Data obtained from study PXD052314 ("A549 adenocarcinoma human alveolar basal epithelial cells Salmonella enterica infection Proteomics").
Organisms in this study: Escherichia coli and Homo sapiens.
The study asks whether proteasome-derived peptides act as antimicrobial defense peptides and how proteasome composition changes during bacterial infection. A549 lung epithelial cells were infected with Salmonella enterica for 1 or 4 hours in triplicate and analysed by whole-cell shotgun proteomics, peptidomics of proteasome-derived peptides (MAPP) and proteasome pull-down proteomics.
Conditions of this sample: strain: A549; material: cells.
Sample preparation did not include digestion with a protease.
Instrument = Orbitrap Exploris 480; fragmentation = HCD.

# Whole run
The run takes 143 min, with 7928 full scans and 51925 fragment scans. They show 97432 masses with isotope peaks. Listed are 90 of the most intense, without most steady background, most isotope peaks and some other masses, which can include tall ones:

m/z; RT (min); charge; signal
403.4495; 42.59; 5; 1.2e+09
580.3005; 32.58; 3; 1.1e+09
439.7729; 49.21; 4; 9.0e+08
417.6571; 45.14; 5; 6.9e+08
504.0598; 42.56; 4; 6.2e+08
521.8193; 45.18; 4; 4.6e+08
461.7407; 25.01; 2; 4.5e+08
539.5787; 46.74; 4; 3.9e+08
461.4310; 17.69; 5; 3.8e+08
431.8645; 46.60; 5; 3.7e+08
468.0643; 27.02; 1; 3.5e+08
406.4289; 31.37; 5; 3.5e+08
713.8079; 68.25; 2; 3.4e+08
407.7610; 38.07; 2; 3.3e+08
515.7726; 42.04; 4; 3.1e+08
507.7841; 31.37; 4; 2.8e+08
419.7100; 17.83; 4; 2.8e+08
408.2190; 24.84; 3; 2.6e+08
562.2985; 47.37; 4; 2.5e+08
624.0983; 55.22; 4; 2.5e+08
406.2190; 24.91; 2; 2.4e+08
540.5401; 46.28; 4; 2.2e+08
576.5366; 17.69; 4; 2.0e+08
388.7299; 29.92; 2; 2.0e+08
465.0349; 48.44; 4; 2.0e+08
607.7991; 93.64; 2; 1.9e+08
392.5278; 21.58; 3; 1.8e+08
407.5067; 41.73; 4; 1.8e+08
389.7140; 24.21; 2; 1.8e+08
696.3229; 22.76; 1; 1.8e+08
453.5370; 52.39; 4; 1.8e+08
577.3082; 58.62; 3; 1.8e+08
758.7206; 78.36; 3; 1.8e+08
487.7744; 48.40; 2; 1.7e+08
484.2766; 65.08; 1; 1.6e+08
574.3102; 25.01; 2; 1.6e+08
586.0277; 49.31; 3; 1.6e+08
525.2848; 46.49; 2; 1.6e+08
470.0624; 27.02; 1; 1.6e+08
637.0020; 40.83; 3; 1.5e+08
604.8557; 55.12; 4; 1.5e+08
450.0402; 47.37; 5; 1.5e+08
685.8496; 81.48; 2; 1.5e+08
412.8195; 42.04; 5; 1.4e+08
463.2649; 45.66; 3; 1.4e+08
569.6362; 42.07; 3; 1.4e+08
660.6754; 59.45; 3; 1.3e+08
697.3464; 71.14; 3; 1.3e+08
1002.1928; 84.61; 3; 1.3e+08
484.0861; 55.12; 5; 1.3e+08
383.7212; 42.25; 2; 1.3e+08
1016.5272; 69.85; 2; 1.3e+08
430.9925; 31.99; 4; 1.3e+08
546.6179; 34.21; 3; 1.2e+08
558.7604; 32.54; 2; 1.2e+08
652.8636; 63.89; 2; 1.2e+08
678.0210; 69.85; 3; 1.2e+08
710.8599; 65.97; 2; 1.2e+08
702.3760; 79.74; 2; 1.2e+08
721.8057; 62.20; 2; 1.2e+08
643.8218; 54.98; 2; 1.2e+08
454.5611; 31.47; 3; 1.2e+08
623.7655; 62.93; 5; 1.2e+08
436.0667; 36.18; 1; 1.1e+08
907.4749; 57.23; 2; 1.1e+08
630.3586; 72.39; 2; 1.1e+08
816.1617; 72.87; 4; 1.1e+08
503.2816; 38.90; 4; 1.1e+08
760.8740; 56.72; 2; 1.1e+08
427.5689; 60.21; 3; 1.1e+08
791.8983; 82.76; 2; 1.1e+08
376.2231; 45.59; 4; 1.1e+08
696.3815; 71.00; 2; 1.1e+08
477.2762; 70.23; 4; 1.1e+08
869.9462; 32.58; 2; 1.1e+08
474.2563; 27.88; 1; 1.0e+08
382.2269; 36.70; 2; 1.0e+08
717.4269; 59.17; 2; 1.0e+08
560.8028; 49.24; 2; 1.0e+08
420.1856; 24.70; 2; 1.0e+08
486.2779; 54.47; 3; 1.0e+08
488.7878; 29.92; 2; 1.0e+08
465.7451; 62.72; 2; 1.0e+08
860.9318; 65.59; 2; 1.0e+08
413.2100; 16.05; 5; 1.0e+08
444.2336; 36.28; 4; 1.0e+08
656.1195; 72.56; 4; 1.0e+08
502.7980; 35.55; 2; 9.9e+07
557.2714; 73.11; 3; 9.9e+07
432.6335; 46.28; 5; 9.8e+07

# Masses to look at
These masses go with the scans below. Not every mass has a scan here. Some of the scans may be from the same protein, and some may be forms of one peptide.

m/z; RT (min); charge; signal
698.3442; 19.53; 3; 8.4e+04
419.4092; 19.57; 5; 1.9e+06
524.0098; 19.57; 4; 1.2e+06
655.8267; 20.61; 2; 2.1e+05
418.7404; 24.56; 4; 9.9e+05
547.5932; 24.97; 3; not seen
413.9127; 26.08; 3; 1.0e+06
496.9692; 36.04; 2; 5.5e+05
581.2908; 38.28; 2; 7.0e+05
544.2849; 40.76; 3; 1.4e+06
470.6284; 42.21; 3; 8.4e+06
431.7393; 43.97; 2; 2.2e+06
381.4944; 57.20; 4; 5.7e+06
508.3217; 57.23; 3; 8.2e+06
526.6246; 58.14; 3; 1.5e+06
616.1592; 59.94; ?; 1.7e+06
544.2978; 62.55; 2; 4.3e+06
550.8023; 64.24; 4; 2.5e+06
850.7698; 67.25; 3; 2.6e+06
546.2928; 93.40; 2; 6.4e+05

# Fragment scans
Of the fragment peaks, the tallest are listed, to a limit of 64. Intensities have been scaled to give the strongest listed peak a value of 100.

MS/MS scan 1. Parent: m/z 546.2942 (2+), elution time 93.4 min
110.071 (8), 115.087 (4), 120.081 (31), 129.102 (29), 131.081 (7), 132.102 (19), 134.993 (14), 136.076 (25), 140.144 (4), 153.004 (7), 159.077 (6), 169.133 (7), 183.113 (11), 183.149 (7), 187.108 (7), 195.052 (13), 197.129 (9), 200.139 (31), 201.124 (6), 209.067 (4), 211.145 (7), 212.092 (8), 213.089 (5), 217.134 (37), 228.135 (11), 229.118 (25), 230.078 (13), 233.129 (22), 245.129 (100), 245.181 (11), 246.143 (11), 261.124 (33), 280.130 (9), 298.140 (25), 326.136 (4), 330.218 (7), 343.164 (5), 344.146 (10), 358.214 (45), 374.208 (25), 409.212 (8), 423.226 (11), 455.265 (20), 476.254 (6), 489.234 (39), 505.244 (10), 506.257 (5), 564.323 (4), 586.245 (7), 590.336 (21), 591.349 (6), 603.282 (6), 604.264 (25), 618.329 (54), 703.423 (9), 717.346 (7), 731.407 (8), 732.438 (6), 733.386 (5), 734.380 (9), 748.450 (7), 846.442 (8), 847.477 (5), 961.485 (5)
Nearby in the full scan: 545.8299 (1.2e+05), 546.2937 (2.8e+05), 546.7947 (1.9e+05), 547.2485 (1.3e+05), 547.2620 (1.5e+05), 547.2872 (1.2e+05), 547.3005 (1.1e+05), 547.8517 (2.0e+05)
Top hit: PFIPYLDNL
Probability: 99%
From: Eukaryotic peptide chain release factor GTP-binding subunit ERF3A (GSPT1, P15170) (or a close relative)
Ions assigned:
132.102 → y1 +L
246.143 → y2 +N
734.380 → y6
245.129 → b2 +PF
358.214 → b3 +I
455.265 → b4 +P
618.329 → b5 +Y
731.407 → b6 +L
846.442 → b7 +D
228.135 → y2-18
229.118 → y2-17
343.164 → y3-18
344.146 → y3-17
717.346 → y6-17
217.134 → a2
330.218 → a3
590.336 → a5
703.423 → a6
183.149 → IP-28 internal
211.145 → IP internal
230.078 → DN internal
233.129 → PY-28 internal
261.124 → PY internal
374.208 → IPY internal
489.234 → PYLD internal
603.282 → PYLDN internal
120.081 → immonium F
136.076 → immonium Y

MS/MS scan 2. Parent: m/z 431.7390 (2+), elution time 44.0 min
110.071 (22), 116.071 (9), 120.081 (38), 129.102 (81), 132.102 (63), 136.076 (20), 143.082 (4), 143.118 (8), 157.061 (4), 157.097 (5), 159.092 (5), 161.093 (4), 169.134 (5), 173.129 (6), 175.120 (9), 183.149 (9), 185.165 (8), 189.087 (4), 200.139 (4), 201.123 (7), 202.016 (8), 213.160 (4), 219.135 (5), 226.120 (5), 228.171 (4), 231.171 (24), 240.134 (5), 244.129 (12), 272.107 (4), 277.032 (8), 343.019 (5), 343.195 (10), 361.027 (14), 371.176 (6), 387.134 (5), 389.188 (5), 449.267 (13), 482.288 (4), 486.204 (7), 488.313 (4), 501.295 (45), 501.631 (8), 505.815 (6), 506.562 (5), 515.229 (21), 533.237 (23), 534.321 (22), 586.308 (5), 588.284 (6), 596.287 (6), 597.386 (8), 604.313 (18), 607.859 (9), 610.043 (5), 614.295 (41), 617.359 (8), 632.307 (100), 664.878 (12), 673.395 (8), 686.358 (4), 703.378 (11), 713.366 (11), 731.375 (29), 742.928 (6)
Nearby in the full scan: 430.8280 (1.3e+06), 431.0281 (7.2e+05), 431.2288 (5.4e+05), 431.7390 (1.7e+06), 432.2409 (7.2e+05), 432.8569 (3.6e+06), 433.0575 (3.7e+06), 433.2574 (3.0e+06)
Top hit: KDMGTVVL
Probability: 90%
From: Eukaryotic peptide chain release factor GTP-binding subunit ERF3A (GSPT1, P15170) (or a close relative)
Ions assigned:
132.102 → y1 +L
231.171 → y2 +V
488.313 → y5 +GTV
244.129 → b2 +KD
533.237 → b5 +MGT
632.307 → b6 +V
731.375 → b7 +V
213.160 → y2-18
226.120 → b2-18
515.229 → b5-18
614.295 → b6-18
713.366 → b7-18
604.313 → a6
703.378 → a7
389.188 → MGTV internal

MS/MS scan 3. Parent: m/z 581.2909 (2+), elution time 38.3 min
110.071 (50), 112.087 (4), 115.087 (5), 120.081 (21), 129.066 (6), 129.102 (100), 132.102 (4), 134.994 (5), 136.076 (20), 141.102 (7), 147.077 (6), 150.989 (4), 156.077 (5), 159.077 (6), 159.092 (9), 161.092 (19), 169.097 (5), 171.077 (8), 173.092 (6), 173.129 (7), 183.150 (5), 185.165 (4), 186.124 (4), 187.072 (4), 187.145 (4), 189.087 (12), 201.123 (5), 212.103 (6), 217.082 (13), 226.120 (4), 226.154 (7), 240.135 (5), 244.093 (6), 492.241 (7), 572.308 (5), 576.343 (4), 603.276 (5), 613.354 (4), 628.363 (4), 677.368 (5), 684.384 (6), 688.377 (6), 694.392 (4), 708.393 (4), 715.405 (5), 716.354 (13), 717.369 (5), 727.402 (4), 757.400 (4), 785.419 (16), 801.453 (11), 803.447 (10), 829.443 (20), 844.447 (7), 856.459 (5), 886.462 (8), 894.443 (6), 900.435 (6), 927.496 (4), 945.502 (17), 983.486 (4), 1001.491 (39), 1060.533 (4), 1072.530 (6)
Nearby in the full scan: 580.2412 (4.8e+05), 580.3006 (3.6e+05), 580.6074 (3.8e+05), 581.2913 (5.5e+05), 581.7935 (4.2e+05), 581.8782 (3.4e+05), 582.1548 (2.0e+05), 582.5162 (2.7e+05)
Top hit: TDTERLIGDAA
Probability: 99%
From: Heat shock cognate 71 kDa protein (HSPA8, P11142) (or a close relative)
Ions assigned:
161.092 → y2 +AA
715.405 → y7
844.447 → y8 +E
945.502 → y9 +T
1060.533 → y10 +D
217.082 → b2 +TD
603.276 → b5 +TER
716.354 → b6 +L
829.443 → b7 +I
886.462 → b8 +G
1001.491 → b9 +D
1072.530 → b10 +A
927.496 → y9-18
983.486 → b9-18
492.241 → b9-18^2
189.087 → a2
801.453 → a7
244.093 → GDA internal
112.087 → immonium R-17

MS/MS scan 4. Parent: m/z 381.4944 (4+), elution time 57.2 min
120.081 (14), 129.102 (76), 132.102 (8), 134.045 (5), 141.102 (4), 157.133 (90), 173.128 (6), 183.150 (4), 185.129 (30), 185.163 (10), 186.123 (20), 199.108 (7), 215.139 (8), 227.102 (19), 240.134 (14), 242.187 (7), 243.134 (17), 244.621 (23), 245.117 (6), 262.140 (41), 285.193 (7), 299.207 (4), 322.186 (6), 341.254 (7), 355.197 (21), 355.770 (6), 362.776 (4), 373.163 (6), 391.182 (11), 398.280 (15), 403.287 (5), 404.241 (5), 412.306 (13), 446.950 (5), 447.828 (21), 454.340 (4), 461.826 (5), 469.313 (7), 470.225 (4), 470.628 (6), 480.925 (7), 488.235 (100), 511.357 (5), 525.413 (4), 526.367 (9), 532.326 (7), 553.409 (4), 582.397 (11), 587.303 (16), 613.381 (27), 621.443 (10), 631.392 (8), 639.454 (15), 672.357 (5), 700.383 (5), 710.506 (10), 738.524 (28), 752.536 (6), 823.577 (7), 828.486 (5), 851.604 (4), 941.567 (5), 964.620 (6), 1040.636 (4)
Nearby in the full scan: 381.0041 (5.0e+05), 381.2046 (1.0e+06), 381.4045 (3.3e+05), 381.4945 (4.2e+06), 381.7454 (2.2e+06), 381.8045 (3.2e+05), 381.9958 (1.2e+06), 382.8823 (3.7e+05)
Top hit: IAIGKVLKLVPEKD
Probability: 99%
From: Eukaryotic peptide chain release factor GTP-binding subunit ERF3A (GSPT1, P15170) (or a close relative)
Ions assigned:
134.045 → y1 +D
262.140 → y2 +K
391.182 → y3 +E
488.235 → y4 +P
244.621 → y4^2
587.303 → y5 +V
700.383 → y6 +L
828.486 → y7 +K
941.567 → y8 +L
1040.636 → y9 +V
613.381 → y11^2 +GK
446.950 → y12^3 +I
470.628 → y13^3 +A
185.129 → b2 +IA
582.397 → b6
823.577 → b8 +LK
470.225 → y4-18
403.287 → b8-18^2
157.133 → a2
186.123 → GK internal
199.108 → PE-28 internal
227.102 → PE internal
242.187 → LK internal
285.193 → GKV internal
299.207 → IGK internal
341.254 → KVL internal
355.197 → PEK internal
454.340 → VLKL internal

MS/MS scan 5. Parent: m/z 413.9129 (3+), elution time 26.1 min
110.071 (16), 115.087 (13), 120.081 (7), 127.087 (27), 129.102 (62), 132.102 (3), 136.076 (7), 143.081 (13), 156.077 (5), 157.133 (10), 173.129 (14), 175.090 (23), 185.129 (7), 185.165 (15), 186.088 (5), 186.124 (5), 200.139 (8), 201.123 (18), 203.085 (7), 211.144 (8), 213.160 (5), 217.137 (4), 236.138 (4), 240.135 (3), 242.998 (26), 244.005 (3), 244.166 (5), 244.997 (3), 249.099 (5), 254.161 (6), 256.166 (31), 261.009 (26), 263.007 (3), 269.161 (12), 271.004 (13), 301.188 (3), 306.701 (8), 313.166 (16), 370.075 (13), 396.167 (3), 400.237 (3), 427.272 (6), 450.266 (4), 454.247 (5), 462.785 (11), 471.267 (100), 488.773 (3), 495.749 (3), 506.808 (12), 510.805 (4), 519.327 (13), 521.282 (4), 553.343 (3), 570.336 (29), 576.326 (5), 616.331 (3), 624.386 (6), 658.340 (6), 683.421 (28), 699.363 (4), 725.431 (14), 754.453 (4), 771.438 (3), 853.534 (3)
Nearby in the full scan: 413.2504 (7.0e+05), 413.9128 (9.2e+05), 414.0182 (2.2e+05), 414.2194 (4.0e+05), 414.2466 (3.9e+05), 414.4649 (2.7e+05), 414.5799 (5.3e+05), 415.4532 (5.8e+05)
Top hit: AMLAKTAGVKHL
Probability: 99%
From: Eukaryotic peptide chain release factor GTP-binding subunit ERF3A (GSPT1, P15170) (or a close relative)
Ions assigned:
132.102 → y1 +L
269.161 → y2 +H
553.343 → y5 +GVK
624.386 → y6 +A
725.431 → y7 +T
853.534 → y8 +K
427.272 → y8^2
462.785 → y9^2 +A
519.327 → y10^2 +L
203.085 → b2 +AM
175.090 → a2
110.071 → immonium H
Probable second peptide in the scan: AALVPRQA (2+, m/z 413.25): b2 143.081, b3 256.166, y4 471.267, y5 570.336, y6 683.421, y7 754.453

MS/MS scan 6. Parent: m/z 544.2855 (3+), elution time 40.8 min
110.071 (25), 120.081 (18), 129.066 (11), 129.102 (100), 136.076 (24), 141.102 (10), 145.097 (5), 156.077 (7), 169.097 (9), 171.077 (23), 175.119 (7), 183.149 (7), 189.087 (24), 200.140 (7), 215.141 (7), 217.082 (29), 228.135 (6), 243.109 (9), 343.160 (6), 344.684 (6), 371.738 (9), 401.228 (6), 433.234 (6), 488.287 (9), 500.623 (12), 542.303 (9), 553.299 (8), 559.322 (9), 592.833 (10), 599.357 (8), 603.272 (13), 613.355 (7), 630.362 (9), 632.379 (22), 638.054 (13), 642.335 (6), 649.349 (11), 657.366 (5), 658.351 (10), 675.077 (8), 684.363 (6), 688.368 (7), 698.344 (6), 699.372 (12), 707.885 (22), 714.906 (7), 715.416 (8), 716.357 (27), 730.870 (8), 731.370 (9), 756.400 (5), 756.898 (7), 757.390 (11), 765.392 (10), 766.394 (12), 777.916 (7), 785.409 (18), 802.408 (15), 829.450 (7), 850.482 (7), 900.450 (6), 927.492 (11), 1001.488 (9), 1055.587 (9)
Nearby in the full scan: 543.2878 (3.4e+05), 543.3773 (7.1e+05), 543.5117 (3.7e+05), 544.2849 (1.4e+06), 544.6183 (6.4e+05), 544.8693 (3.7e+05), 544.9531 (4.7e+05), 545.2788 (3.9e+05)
Relative to scan 3, the neutral mass is about 469.27 Da heavier. Recurring here: scan 3's b2, b5, b6, b7 and b9. Moved by the same mass: that scan's y2 to 630.362 (y6 here).
Top hit: TDTERLIGDAAKNQV
Probability: 99%
From: Heat shock cognate 71 kDa protein (HSPA8, P11142) (or a close relative)
Ions assigned:
488.287 → y4
559.322 → y5 +A
630.362 → y6 +A
802.408 → y8 +GD
592.833 → y11^2 +RLI
657.366 → y12^2 +E
707.885 → y13^2 +T
765.392 → y14^2 +D
217.082 → b2 +TD
603.272 → b5 +TER
716.357 → b6 +L
829.450 → b7 +I
1001.488 → b9 +GD
757.390 → b14^2
228.135 → y2-18
343.160 → y3-17
542.303 → y5-17
699.372 → y13-17^2
756.400 → y14-18^2
756.898 → y14-17^2
698.344 → b6-18
189.087 → a2
688.368 → a6

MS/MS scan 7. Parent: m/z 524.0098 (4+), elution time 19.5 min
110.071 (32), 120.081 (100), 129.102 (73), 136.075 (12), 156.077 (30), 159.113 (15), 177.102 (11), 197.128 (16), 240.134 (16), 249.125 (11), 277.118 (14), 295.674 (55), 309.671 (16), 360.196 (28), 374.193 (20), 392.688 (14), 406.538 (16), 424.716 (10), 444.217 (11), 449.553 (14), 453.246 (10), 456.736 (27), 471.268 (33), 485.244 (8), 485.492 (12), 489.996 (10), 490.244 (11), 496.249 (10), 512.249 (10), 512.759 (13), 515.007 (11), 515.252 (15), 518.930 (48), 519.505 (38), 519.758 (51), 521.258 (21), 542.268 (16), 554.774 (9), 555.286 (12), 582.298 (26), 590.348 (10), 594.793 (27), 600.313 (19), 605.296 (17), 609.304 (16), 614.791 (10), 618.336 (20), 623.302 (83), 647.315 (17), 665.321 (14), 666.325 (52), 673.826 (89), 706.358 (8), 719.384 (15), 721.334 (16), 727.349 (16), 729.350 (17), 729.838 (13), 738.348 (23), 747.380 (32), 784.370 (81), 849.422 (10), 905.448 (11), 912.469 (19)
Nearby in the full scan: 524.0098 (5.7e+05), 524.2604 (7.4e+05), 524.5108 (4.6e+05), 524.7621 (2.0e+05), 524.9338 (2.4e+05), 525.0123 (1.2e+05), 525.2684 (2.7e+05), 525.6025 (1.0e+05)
Top hit: RKGEFETGFEKGGQTREH
Probability: 99%
From: Eukaryotic peptide chain release factor GTP-binding subunit ERF3A (GSPT1, P15170) (or a close relative)
Ions assigned:
156.077 → y1 +H
542.268 → y4 +TRE
727.349 → y6 +GQ
784.370 → y7 +G
392.688 → y7^2
912.469 → y8 +K
456.736 → y8^2
521.258 → y9^2 +E
594.793 → y10^2 +F
623.302 → y11^2 +G
673.826 → y12^2 +T
449.553 → y12^3
738.348 → y13^2 +E
471.268 → b4
618.336 → b5 +F
309.671 → b5^2
747.380 → b6 +E
374.193 → b6^2
424.716 → b7^2 +T
905.448 → b8 +G
512.249 → y9-18^2
614.791 → y11-17^2
729.350 → y13-18^2
729.838 → y13-17^2
444.217 → b8-18^2
719.384 → a6
519.505 → precursor-18^4
519.758 → precursor-17^4
249.125 → EF-28 internal
277.118 → EF internal
110.071 → immonium H
120.081 → immonium F

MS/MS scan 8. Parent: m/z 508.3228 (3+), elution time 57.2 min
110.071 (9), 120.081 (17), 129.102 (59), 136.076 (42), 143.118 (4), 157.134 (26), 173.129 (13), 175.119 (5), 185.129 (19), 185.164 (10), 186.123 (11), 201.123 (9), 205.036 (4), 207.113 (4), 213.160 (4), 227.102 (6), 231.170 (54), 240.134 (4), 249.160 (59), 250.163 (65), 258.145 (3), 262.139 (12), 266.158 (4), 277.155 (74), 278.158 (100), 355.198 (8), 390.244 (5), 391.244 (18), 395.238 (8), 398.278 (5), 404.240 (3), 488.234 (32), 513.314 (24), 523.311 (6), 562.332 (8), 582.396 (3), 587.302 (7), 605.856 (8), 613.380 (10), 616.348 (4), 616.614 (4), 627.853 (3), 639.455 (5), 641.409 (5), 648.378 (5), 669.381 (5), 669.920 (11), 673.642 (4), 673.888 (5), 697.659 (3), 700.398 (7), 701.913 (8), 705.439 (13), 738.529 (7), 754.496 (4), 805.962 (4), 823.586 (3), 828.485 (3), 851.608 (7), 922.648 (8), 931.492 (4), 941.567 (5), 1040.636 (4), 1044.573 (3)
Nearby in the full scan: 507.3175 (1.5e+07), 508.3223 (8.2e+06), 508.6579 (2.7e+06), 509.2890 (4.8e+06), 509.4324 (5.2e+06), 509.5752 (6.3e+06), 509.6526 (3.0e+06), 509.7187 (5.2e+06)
The same neutral mass as scan 4, in a different charge state and at about the same time. The peaks in common include scan 4's y2, y4, y5, y6, y7, y8, y9 and y11^2.
Top hit: IAIGKVLKLVPEKD
Probability: 99%
From: Eukaryotic peptide chain release factor GTP-binding subunit ERF3A (GSPT1, P15170) (or a close relative)
Ions assigned:
262.139 → y2 +KD
488.234 → y4 +PE
587.302 → y5 +V
700.398 → y6 +L
828.485 → y7 +K
941.567 → y8 +L
1040.636 → y9 +V
613.380 → y11^2 +GK
669.920 → y12^2 +I
705.439 → y13^2 +A
185.129 → b2 +IA
582.396 → b6
823.586 → b8 +LK
157.134 → a2

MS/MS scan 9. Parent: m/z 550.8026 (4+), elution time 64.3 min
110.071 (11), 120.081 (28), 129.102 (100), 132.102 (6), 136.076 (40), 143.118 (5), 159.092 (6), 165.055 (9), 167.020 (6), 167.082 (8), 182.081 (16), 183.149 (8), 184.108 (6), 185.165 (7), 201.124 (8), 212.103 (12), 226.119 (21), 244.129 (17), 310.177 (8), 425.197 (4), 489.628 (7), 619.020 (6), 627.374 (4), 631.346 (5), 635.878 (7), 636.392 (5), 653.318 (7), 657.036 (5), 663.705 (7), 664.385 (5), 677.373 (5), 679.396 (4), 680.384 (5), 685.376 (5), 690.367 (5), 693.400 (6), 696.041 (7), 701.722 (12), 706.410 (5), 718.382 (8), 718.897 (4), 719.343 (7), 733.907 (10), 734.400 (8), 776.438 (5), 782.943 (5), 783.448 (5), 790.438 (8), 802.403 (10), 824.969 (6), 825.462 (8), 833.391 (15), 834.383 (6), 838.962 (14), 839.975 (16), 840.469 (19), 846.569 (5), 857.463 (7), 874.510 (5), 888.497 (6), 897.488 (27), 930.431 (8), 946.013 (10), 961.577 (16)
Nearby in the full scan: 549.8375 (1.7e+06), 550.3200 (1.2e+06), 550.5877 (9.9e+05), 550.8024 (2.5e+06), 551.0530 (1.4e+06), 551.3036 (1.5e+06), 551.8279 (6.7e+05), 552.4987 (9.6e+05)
Top hit: PNFNRSVDGPIRLPIVDKY
Probability: 99%
From: Eukaryotic peptide chain release factor GTP-binding subunit ERF3A (GSPT1, P15170)
Ions assigned:
182.081 → y1 +Y
310.177 → y2 +K
425.197 → y3 +D
734.400 → y6 +PIV
635.878 → y11^2
693.400 → y12^2 +D
663.705 → y17^3
701.722 → y18^3 +N
212.103 → b2 +PN
930.431 → b8
733.907 → b13^2
838.962 → b15^2 +PI
888.497 → b16^2 +V
946.013 → b17^2 +D
627.374 → y11-17^2
184.108 → a2
120.081 → immonium F
136.076 → immonium Y

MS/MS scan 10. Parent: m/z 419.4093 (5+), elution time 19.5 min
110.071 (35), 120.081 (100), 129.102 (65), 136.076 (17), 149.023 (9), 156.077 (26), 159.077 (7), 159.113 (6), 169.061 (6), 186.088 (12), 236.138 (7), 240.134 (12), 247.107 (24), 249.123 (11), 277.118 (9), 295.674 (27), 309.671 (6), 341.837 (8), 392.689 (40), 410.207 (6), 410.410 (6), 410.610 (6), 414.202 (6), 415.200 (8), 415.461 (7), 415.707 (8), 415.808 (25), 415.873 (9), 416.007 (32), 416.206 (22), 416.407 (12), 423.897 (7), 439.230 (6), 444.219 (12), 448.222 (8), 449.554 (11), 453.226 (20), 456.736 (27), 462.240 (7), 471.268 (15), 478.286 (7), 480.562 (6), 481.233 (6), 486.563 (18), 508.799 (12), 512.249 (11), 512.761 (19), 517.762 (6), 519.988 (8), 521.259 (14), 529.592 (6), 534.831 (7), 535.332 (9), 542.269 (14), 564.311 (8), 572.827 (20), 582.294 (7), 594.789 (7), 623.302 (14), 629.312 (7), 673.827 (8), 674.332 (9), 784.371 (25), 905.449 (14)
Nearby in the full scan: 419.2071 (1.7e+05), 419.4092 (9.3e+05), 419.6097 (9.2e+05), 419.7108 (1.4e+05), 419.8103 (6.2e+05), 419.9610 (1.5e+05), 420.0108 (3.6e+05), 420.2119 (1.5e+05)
The same neutral mass as scan 7, in a different charge state and at about the same time. Recurring here: that scan's y7, y7^2, y8^2, y9^2, y10^2, y11^2, y12^2 and y12^3.
Top hit: RKGEFETGFEKGGQTREH
Probability: 99%
From: Eukaryotic peptide chain release factor GTP-binding subunit ERF3A (GSPT1, P15170) (or a close relative)
Ions assigned:
156.077 → y1 +H
542.269 → y4 +TRE
784.371 → y7 +GGQ
392.689 → y7^2
456.736 → y8^2 +K
521.259 → y9^2 +E
594.789 → y10^2 +F
623.302 → y11^2 +G
415.873 → y11^3
673.827 → y12^2 +T
449.554 → y12^3
471.268 → b4
236.138 → b4^2
309.671 → b5^2 +F
905.449 → b8 +ETG
453.226 → b8^2
448.222 → y8-17^2
512.249 → y9-18^2
416.206 → b7-17^2
444.219 → b8-18^2
517.762 → b9-18^2
415.808 → precursor-18^5
416.007 → precursor-17^5
159.077 → TG internal
186.088 → GQ internal
249.123 → EF-28 internal
277.118 → EF internal
110.071 → immonium H
120.081 → immonium F
674.332 → y12^2 13C

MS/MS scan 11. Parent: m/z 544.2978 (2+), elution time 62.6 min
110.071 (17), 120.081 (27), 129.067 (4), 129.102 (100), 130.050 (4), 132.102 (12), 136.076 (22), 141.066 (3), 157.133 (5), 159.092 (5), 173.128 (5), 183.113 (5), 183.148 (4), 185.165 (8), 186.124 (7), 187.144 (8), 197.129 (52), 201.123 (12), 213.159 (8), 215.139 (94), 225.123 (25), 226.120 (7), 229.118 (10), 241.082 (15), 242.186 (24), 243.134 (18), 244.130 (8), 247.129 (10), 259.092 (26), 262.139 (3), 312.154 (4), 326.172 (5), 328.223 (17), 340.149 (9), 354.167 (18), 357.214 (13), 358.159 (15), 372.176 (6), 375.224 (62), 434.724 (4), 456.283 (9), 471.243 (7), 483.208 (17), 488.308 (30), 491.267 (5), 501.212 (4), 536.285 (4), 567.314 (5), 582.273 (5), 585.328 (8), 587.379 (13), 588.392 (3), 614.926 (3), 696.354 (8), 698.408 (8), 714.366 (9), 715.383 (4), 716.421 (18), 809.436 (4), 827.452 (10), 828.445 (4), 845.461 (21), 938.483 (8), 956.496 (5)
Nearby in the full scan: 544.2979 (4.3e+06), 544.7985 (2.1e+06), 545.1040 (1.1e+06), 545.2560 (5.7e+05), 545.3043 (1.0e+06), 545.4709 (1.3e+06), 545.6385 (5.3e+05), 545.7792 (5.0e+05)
Top hit: ELEEVIKDI
Probability: 99%
From: Proteasome subunit alpha type-5 (PSMA5, P28066)
Ions assigned:
132.102 → y1 +I
247.129 → y2 +D
375.224 → y3 +K
488.308 → y4 +I
587.379 → y5 +V
716.421 → y6 +E
845.461 → y7 +E
243.134 → b2 +EL
372.176 → b3 +E
956.496 → b8
229.118 → y2-18
357.214 → y3-18
698.408 → y6-18
827.452 → y7-18
225.123 → b2-18
354.167 → b3-18
483.208 → b4-18
582.273 → b5-18
938.483 → b8-18
215.139 → a2
185.165 → VI-28 internal
213.159 → VI internal
241.082 → EE-18 internal
242.186 → IK internal
244.130 → KD internal
259.092 → EE internal
340.149 → EEV-18 internal
358.159 → EEV internal
456.283 → VIKD internal
471.243 → LEEV internal

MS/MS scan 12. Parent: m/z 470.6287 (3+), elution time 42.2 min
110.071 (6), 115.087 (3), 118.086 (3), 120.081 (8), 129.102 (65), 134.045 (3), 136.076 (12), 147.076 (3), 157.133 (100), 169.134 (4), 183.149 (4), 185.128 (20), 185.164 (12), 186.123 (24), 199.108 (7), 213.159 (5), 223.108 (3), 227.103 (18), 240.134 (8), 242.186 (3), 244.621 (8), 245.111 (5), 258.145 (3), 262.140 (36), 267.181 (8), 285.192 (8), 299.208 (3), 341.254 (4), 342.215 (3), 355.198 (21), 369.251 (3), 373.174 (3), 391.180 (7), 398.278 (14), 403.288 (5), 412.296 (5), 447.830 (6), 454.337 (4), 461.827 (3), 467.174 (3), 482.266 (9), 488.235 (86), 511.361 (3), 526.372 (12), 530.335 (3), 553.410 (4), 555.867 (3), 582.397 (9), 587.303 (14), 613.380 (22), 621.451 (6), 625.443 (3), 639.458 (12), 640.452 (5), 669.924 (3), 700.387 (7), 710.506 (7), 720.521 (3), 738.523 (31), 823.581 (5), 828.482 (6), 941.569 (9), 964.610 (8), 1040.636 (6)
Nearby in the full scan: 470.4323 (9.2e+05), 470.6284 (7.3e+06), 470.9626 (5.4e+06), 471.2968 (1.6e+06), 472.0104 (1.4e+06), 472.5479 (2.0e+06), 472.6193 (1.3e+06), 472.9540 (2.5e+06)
Against scan 8, this peptide measures about 113.08 Da lighter. Recurring here: scan 8's y4, y5, y6, y7, y8, y9, y11^2 and y12^2.
Top hit: AIGKVLKLVPEKD
Probability: 99%
From: Eukaryotic peptide chain release factor GTP-binding subunit ERF3A (GSPT1, P15170) (or a close relative)
Ions assigned:
134.045 → y1 +D
262.140 → y2 +K
391.180 → y3 +E
488.235 → y4 +P
244.621 → y4^2
587.303 → y5 +V
700.387 → y6 +L
828.482 → y7 +K
941.569 → y8 +L
1040.636 → y9 +V
613.380 → y11^2 +GK
669.924 → y12^2 +I
185.128 → b2 +AI
582.397 → b6
823.581 → b8 +KL
412.296 → b8^2
461.827 → b9^2 +V
245.111 → y2-17
373.174 → y3-18
403.288 → b8-18^2
157.133 → a2
185.164 → VL-28 internal
186.123 → GK internal
199.108 → PE-28 internal
213.159 → VL internal
227.103 → PE internal
240.134 → EK-18 internal
242.186 → LK internal
258.145 → EK internal
285.192 → GKV internal
299.208 → IGK internal
341.254 → KVL internal
355.198 → PEK internal
398.278 → IGKV internal
454.337 → VLKL internal

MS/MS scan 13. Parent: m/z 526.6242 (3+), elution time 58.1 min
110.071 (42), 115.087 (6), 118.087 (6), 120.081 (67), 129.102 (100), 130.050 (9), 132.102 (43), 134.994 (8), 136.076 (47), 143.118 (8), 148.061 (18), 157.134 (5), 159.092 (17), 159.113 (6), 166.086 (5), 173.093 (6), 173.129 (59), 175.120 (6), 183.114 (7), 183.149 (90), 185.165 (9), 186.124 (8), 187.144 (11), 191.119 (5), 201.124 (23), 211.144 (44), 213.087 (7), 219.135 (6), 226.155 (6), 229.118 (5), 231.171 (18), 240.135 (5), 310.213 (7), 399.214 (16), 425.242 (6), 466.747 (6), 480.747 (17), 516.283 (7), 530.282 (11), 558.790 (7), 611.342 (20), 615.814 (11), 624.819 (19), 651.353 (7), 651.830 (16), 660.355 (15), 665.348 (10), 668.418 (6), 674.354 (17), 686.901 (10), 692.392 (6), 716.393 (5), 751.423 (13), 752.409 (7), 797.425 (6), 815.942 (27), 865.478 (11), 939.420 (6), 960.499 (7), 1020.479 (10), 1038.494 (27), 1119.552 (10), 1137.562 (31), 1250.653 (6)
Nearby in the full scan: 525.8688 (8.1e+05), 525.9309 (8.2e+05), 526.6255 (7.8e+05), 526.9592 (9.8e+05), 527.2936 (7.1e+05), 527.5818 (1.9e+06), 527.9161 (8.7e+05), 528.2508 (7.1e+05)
Top hit: PIVDKYKDMGTVVL
Probability: 95%
From: Eukaryotic peptide chain release factor GTP-binding subunit ERF3A (GSPT1, P15170) (or a close relative)
Ions assigned:
132.102 → y1 +L
231.171 → y2 +V
211.144 → b2 +PI
310.213 → b3 +V
425.242 → b4 +D
716.393 → b6 +KY
624.819 → b11^2
674.354 → b12^2 +V
1250.653 → y11-18
615.814 → b11-18^2
665.348 → b12-18^2
183.149 → a2
136.076 → immonium Y

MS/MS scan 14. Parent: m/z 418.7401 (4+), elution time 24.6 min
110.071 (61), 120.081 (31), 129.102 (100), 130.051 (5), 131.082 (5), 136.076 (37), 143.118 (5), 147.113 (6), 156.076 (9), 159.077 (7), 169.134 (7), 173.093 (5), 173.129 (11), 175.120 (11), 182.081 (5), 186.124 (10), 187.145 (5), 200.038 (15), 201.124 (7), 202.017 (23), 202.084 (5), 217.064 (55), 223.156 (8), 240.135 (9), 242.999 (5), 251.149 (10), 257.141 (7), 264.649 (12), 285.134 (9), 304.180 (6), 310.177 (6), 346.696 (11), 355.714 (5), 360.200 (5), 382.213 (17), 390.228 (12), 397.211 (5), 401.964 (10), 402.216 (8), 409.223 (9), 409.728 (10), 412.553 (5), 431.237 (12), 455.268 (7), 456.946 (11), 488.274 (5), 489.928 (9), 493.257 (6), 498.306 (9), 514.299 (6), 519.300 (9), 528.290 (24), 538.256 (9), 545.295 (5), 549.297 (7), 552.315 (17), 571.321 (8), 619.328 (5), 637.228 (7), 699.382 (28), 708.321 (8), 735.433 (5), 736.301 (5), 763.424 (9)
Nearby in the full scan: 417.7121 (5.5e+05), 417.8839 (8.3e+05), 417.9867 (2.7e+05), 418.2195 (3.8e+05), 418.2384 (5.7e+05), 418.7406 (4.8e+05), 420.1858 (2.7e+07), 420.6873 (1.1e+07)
Top hit: RDLIHGAPVGKPAANR
Probability: 99%
From: Structural maintenance of chromosomes protein 1A (SMC1A, Q14683)
Ions assigned:
175.120 → y1 +R
360.200 → y3 +AN
431.237 → y4 +A
528.290 → y5 +P
264.649 → y5^2
455.268 → y9^2
519.300 → y11^2 +GA
498.306 → b4
346.696 → b6^2 +HG
763.424 → b7 +A
382.213 → b7^2
735.433 → a7
240.135 → PAA internal
110.071 → immonium H

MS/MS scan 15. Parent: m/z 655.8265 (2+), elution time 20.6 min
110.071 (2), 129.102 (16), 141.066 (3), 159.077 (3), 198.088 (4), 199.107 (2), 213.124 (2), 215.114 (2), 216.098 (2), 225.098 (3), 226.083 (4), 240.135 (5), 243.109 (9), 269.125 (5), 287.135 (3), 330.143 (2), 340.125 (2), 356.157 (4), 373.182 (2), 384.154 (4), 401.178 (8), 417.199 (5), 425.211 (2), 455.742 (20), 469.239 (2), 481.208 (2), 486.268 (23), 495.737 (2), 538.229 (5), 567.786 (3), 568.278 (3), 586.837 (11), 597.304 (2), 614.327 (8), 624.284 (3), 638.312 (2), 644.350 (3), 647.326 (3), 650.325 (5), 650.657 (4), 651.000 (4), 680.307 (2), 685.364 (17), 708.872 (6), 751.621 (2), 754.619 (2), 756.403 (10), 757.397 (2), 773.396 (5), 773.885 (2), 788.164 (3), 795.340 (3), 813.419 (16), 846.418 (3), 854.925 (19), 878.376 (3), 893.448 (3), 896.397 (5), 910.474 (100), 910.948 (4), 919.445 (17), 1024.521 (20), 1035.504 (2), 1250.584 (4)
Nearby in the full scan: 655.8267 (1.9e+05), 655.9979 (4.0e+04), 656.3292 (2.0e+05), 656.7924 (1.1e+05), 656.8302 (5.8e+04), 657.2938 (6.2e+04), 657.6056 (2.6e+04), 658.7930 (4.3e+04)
Top hit: ASQNPGAAQPRDV
Probability: 99%
From: Melanoma-associated antigen D1 (MAGED1, Q9Y5V3)
Ions assigned:
486.268 → y4
614.327 → y5 +Q
685.364 → y6 +A
756.403 → y7 +A
813.419 → y8 +G
910.474 → y9 +P
455.742 → y9^2
1024.521 → y10 +N
159.077 → b2 +AS
287.135 → b3 +Q
401.178 → b4 +N
469.239 → y4-17
597.304 → y5-17
893.448 → y9-17
567.786 → y11-18^2
568.278 → y11-17^2
141.066 → b2-18
269.125 → b3-18
384.154 → b4-17
481.208 → b5-17
538.229 → b6-17
680.307 → b8-17
373.182 → a4
198.088 → SQ-18 internal
215.114 → QN-28 internal
216.098 → SQ internal
243.109 → QN internal
330.143 → SQN internal

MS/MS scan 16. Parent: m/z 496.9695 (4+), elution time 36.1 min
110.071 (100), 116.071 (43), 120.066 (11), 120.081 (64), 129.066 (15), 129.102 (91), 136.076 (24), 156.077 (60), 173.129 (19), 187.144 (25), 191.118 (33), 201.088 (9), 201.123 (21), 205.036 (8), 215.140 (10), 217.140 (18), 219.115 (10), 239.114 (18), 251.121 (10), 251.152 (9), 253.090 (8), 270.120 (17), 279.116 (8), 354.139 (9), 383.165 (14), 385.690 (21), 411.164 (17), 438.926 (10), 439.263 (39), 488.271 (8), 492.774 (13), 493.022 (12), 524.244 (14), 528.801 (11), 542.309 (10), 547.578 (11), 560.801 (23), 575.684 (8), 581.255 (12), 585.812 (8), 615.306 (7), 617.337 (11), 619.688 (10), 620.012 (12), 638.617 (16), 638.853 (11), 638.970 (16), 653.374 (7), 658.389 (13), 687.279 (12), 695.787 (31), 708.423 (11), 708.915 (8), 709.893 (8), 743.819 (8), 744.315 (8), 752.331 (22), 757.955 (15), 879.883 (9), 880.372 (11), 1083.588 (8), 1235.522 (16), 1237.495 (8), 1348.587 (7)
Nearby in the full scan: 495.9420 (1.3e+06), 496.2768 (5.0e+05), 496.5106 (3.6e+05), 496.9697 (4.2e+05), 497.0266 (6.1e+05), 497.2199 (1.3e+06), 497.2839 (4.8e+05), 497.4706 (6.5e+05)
Top hit: AGDTHLGGEDFDNRMVNH
Probability: 99%
From: Heat shock cognate 71 kDa protein (HSPA8, P11142)
Ions assigned:
156.077 → y1 +H
270.120 → y2 +N
385.690 → y6^2
383.165 → y9^3 +DFD
695.787 → y12^2 +GGE
752.331 → y13^2 +L
547.578 → y14^3 +H
581.255 → y15^3 +T
638.617 → y17^3 +GD
129.066 → b2 +AG
253.090 → y2-17
687.279 → y12-17^2
743.819 → y13-17^2
354.139 → DTH internal
411.164 → GDTH internal
110.071 → immonium H
120.081 → immonium F
744.315 → y13-17^2 13C

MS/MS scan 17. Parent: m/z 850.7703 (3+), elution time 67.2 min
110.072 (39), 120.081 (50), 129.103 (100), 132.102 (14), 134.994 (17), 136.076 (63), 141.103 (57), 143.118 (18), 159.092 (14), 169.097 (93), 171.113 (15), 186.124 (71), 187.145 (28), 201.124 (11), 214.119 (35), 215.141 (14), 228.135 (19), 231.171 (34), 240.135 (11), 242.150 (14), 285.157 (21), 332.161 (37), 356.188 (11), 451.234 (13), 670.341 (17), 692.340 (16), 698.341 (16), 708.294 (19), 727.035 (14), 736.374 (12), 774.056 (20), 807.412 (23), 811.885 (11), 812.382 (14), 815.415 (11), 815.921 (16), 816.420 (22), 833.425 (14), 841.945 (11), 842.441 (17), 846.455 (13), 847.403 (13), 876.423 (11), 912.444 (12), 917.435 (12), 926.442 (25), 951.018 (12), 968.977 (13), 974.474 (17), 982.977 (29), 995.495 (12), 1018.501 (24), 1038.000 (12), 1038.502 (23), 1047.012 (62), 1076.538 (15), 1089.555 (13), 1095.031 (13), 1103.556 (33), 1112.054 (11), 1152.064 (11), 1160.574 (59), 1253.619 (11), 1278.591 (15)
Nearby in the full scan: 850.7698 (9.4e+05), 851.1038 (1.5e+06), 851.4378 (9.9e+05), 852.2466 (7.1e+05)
Top hit: PAYFNDSQRQATKDAGTIAGLNVL
Probability: 99%
From: Heat shock cognate 71 kDa protein (HSPA8, P11142)
Ions assigned:
132.102 → y1 +L
231.171 → y2 +V
169.097 → b2 +PA
332.161 → b3 +Y
708.294 → b6 +FND
1278.591 → b11
811.885 → b14^2 +TKD
847.403 → b15^2 +A
926.442 → b17^2 +GT
982.977 → b18^2 +I
1018.501 → b19^2 +A
1047.012 → b20^2 +G
1103.556 → b21^2 +L
1160.574 → b22^2 +N
917.435 → b17-18^2
974.474 → b18-17^2
1038.000 → b20-18^2
1038.502 → b20-17^2
1095.031 → b21-17^2
1152.064 → b22-17^2
141.103 → a2
143.118 → GL-28 internal
171.113 → GL internal
186.124 → NV-28 internal
187.145 → TI-28 internal
214.119 → NV internal
215.141 → TI internal
228.135 → LN internal
242.150 → IAG internal
285.157 → GLN internal
120.081 → immonium F
136.076 → immonium Y
812.382 → b14^2 13C

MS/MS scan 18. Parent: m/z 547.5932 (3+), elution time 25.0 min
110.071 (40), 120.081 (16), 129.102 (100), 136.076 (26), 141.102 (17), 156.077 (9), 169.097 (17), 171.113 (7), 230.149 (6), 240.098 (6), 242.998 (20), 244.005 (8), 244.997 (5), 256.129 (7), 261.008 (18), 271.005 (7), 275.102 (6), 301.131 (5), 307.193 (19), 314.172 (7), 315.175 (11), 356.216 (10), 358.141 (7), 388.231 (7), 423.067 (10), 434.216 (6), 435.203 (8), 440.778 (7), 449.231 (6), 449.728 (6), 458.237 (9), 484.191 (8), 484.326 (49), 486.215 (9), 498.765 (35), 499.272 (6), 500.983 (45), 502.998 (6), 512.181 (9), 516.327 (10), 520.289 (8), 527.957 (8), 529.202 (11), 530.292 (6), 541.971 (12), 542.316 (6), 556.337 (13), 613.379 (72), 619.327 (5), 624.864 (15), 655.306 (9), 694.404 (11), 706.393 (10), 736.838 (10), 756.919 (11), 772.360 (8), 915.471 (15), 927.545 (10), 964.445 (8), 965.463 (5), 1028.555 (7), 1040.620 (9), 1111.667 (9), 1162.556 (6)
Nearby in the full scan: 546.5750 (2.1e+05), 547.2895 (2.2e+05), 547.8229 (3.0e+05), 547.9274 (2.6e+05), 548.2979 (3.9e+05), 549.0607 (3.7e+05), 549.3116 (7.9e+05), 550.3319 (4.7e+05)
Top hit: PAYFNDSQRQATKD
Probability: 90%
From: Heat shock cognate 71 kDa protein (HSPA8, P11142) (or a close relative)
Ions assigned:
434.216 → y4
1162.556 → y10
655.306 → y11^2 +F
736.838 → y12^2 +Y
772.360 → y13^2 +A
169.097 → b2 +PA
915.471 → y8-18
458.237 → y8-18^2
141.102 → a2
120.081 → immonium F
136.076 → immonium Y

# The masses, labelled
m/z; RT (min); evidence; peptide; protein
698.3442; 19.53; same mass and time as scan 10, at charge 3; RKGEFETGFEKGGQTREH; GSPT1 (or a close relative)
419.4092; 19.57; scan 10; RKGEFETGFEKGGQTREH; GSPT1 (or a close relative)
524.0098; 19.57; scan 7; RKGEFETGFEKGGQTREH; GSPT1 (or a close relative)
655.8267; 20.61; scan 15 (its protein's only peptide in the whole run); ASQNPGAAQPRDV; MAGED1 (rests on one peptide)
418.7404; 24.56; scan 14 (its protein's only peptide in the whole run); RDLIHGAPVGKPAANR; SMC1A (rests on one peptide)
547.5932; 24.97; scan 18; PAYFNDSQRQATKD; HSPA8 (or a close relative)
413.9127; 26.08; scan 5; AMLAKTAGVKHL; GSPT1 (or a close relative)
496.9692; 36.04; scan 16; AGDTHLGGEDFDNRMVNH; HSPA8
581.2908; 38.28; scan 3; TDTERLIGDAA; HSPA8 (or a close relative)
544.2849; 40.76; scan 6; TDTERLIGDAAKNQV; HSPA8 (or a close relative)
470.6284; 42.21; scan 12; AIGKVLKLVPEKD; GSPT1 (or a close relative)
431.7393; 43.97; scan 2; KDMGTVVL; GSPT1 (or a close relative)
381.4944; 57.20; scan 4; IAIGKVLKLVPEKD; GSPT1 (or a close relative)
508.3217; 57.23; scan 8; IAIGKVLKLVPEKD; GSPT1 (or a close relative)
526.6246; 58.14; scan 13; PIVDKYKDMGTVVL; GSPT1 (or a close relative)
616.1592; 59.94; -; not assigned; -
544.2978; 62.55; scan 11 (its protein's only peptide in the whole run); ELEEVIKDI; PSMA5 (rests on one peptide)
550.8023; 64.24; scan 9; PNFNRSVDGPIRLPIVDKY; GSPT1
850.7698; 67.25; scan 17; PAYFNDSQRQATKDAGTIAGLNVL; HSPA8
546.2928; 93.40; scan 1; PFIPYLDNL; GSPT1 (or a close relative)

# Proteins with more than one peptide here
- Scans 1, 2, 4, 5, 7, 8, 9, 10, 12 and 13: 8 peptides of Eukaryotic peptide chain release factor GTP-binding subunit ERF3A (GSPT1, P15170). These scans cover residues 186-215, 283-318 and 486-499 of its 499 residues. 7 of the peptides could also come from a close relative.
- Scans 3, 6, 16, 17 and 18: 5 peptides of Heat shock cognate 71 kDa protein (HSPA8, P11142). These scans cover residues 45-59, 147-170 and 223-240 of its 646 residues. 3 of the peptides could also come from a close relative.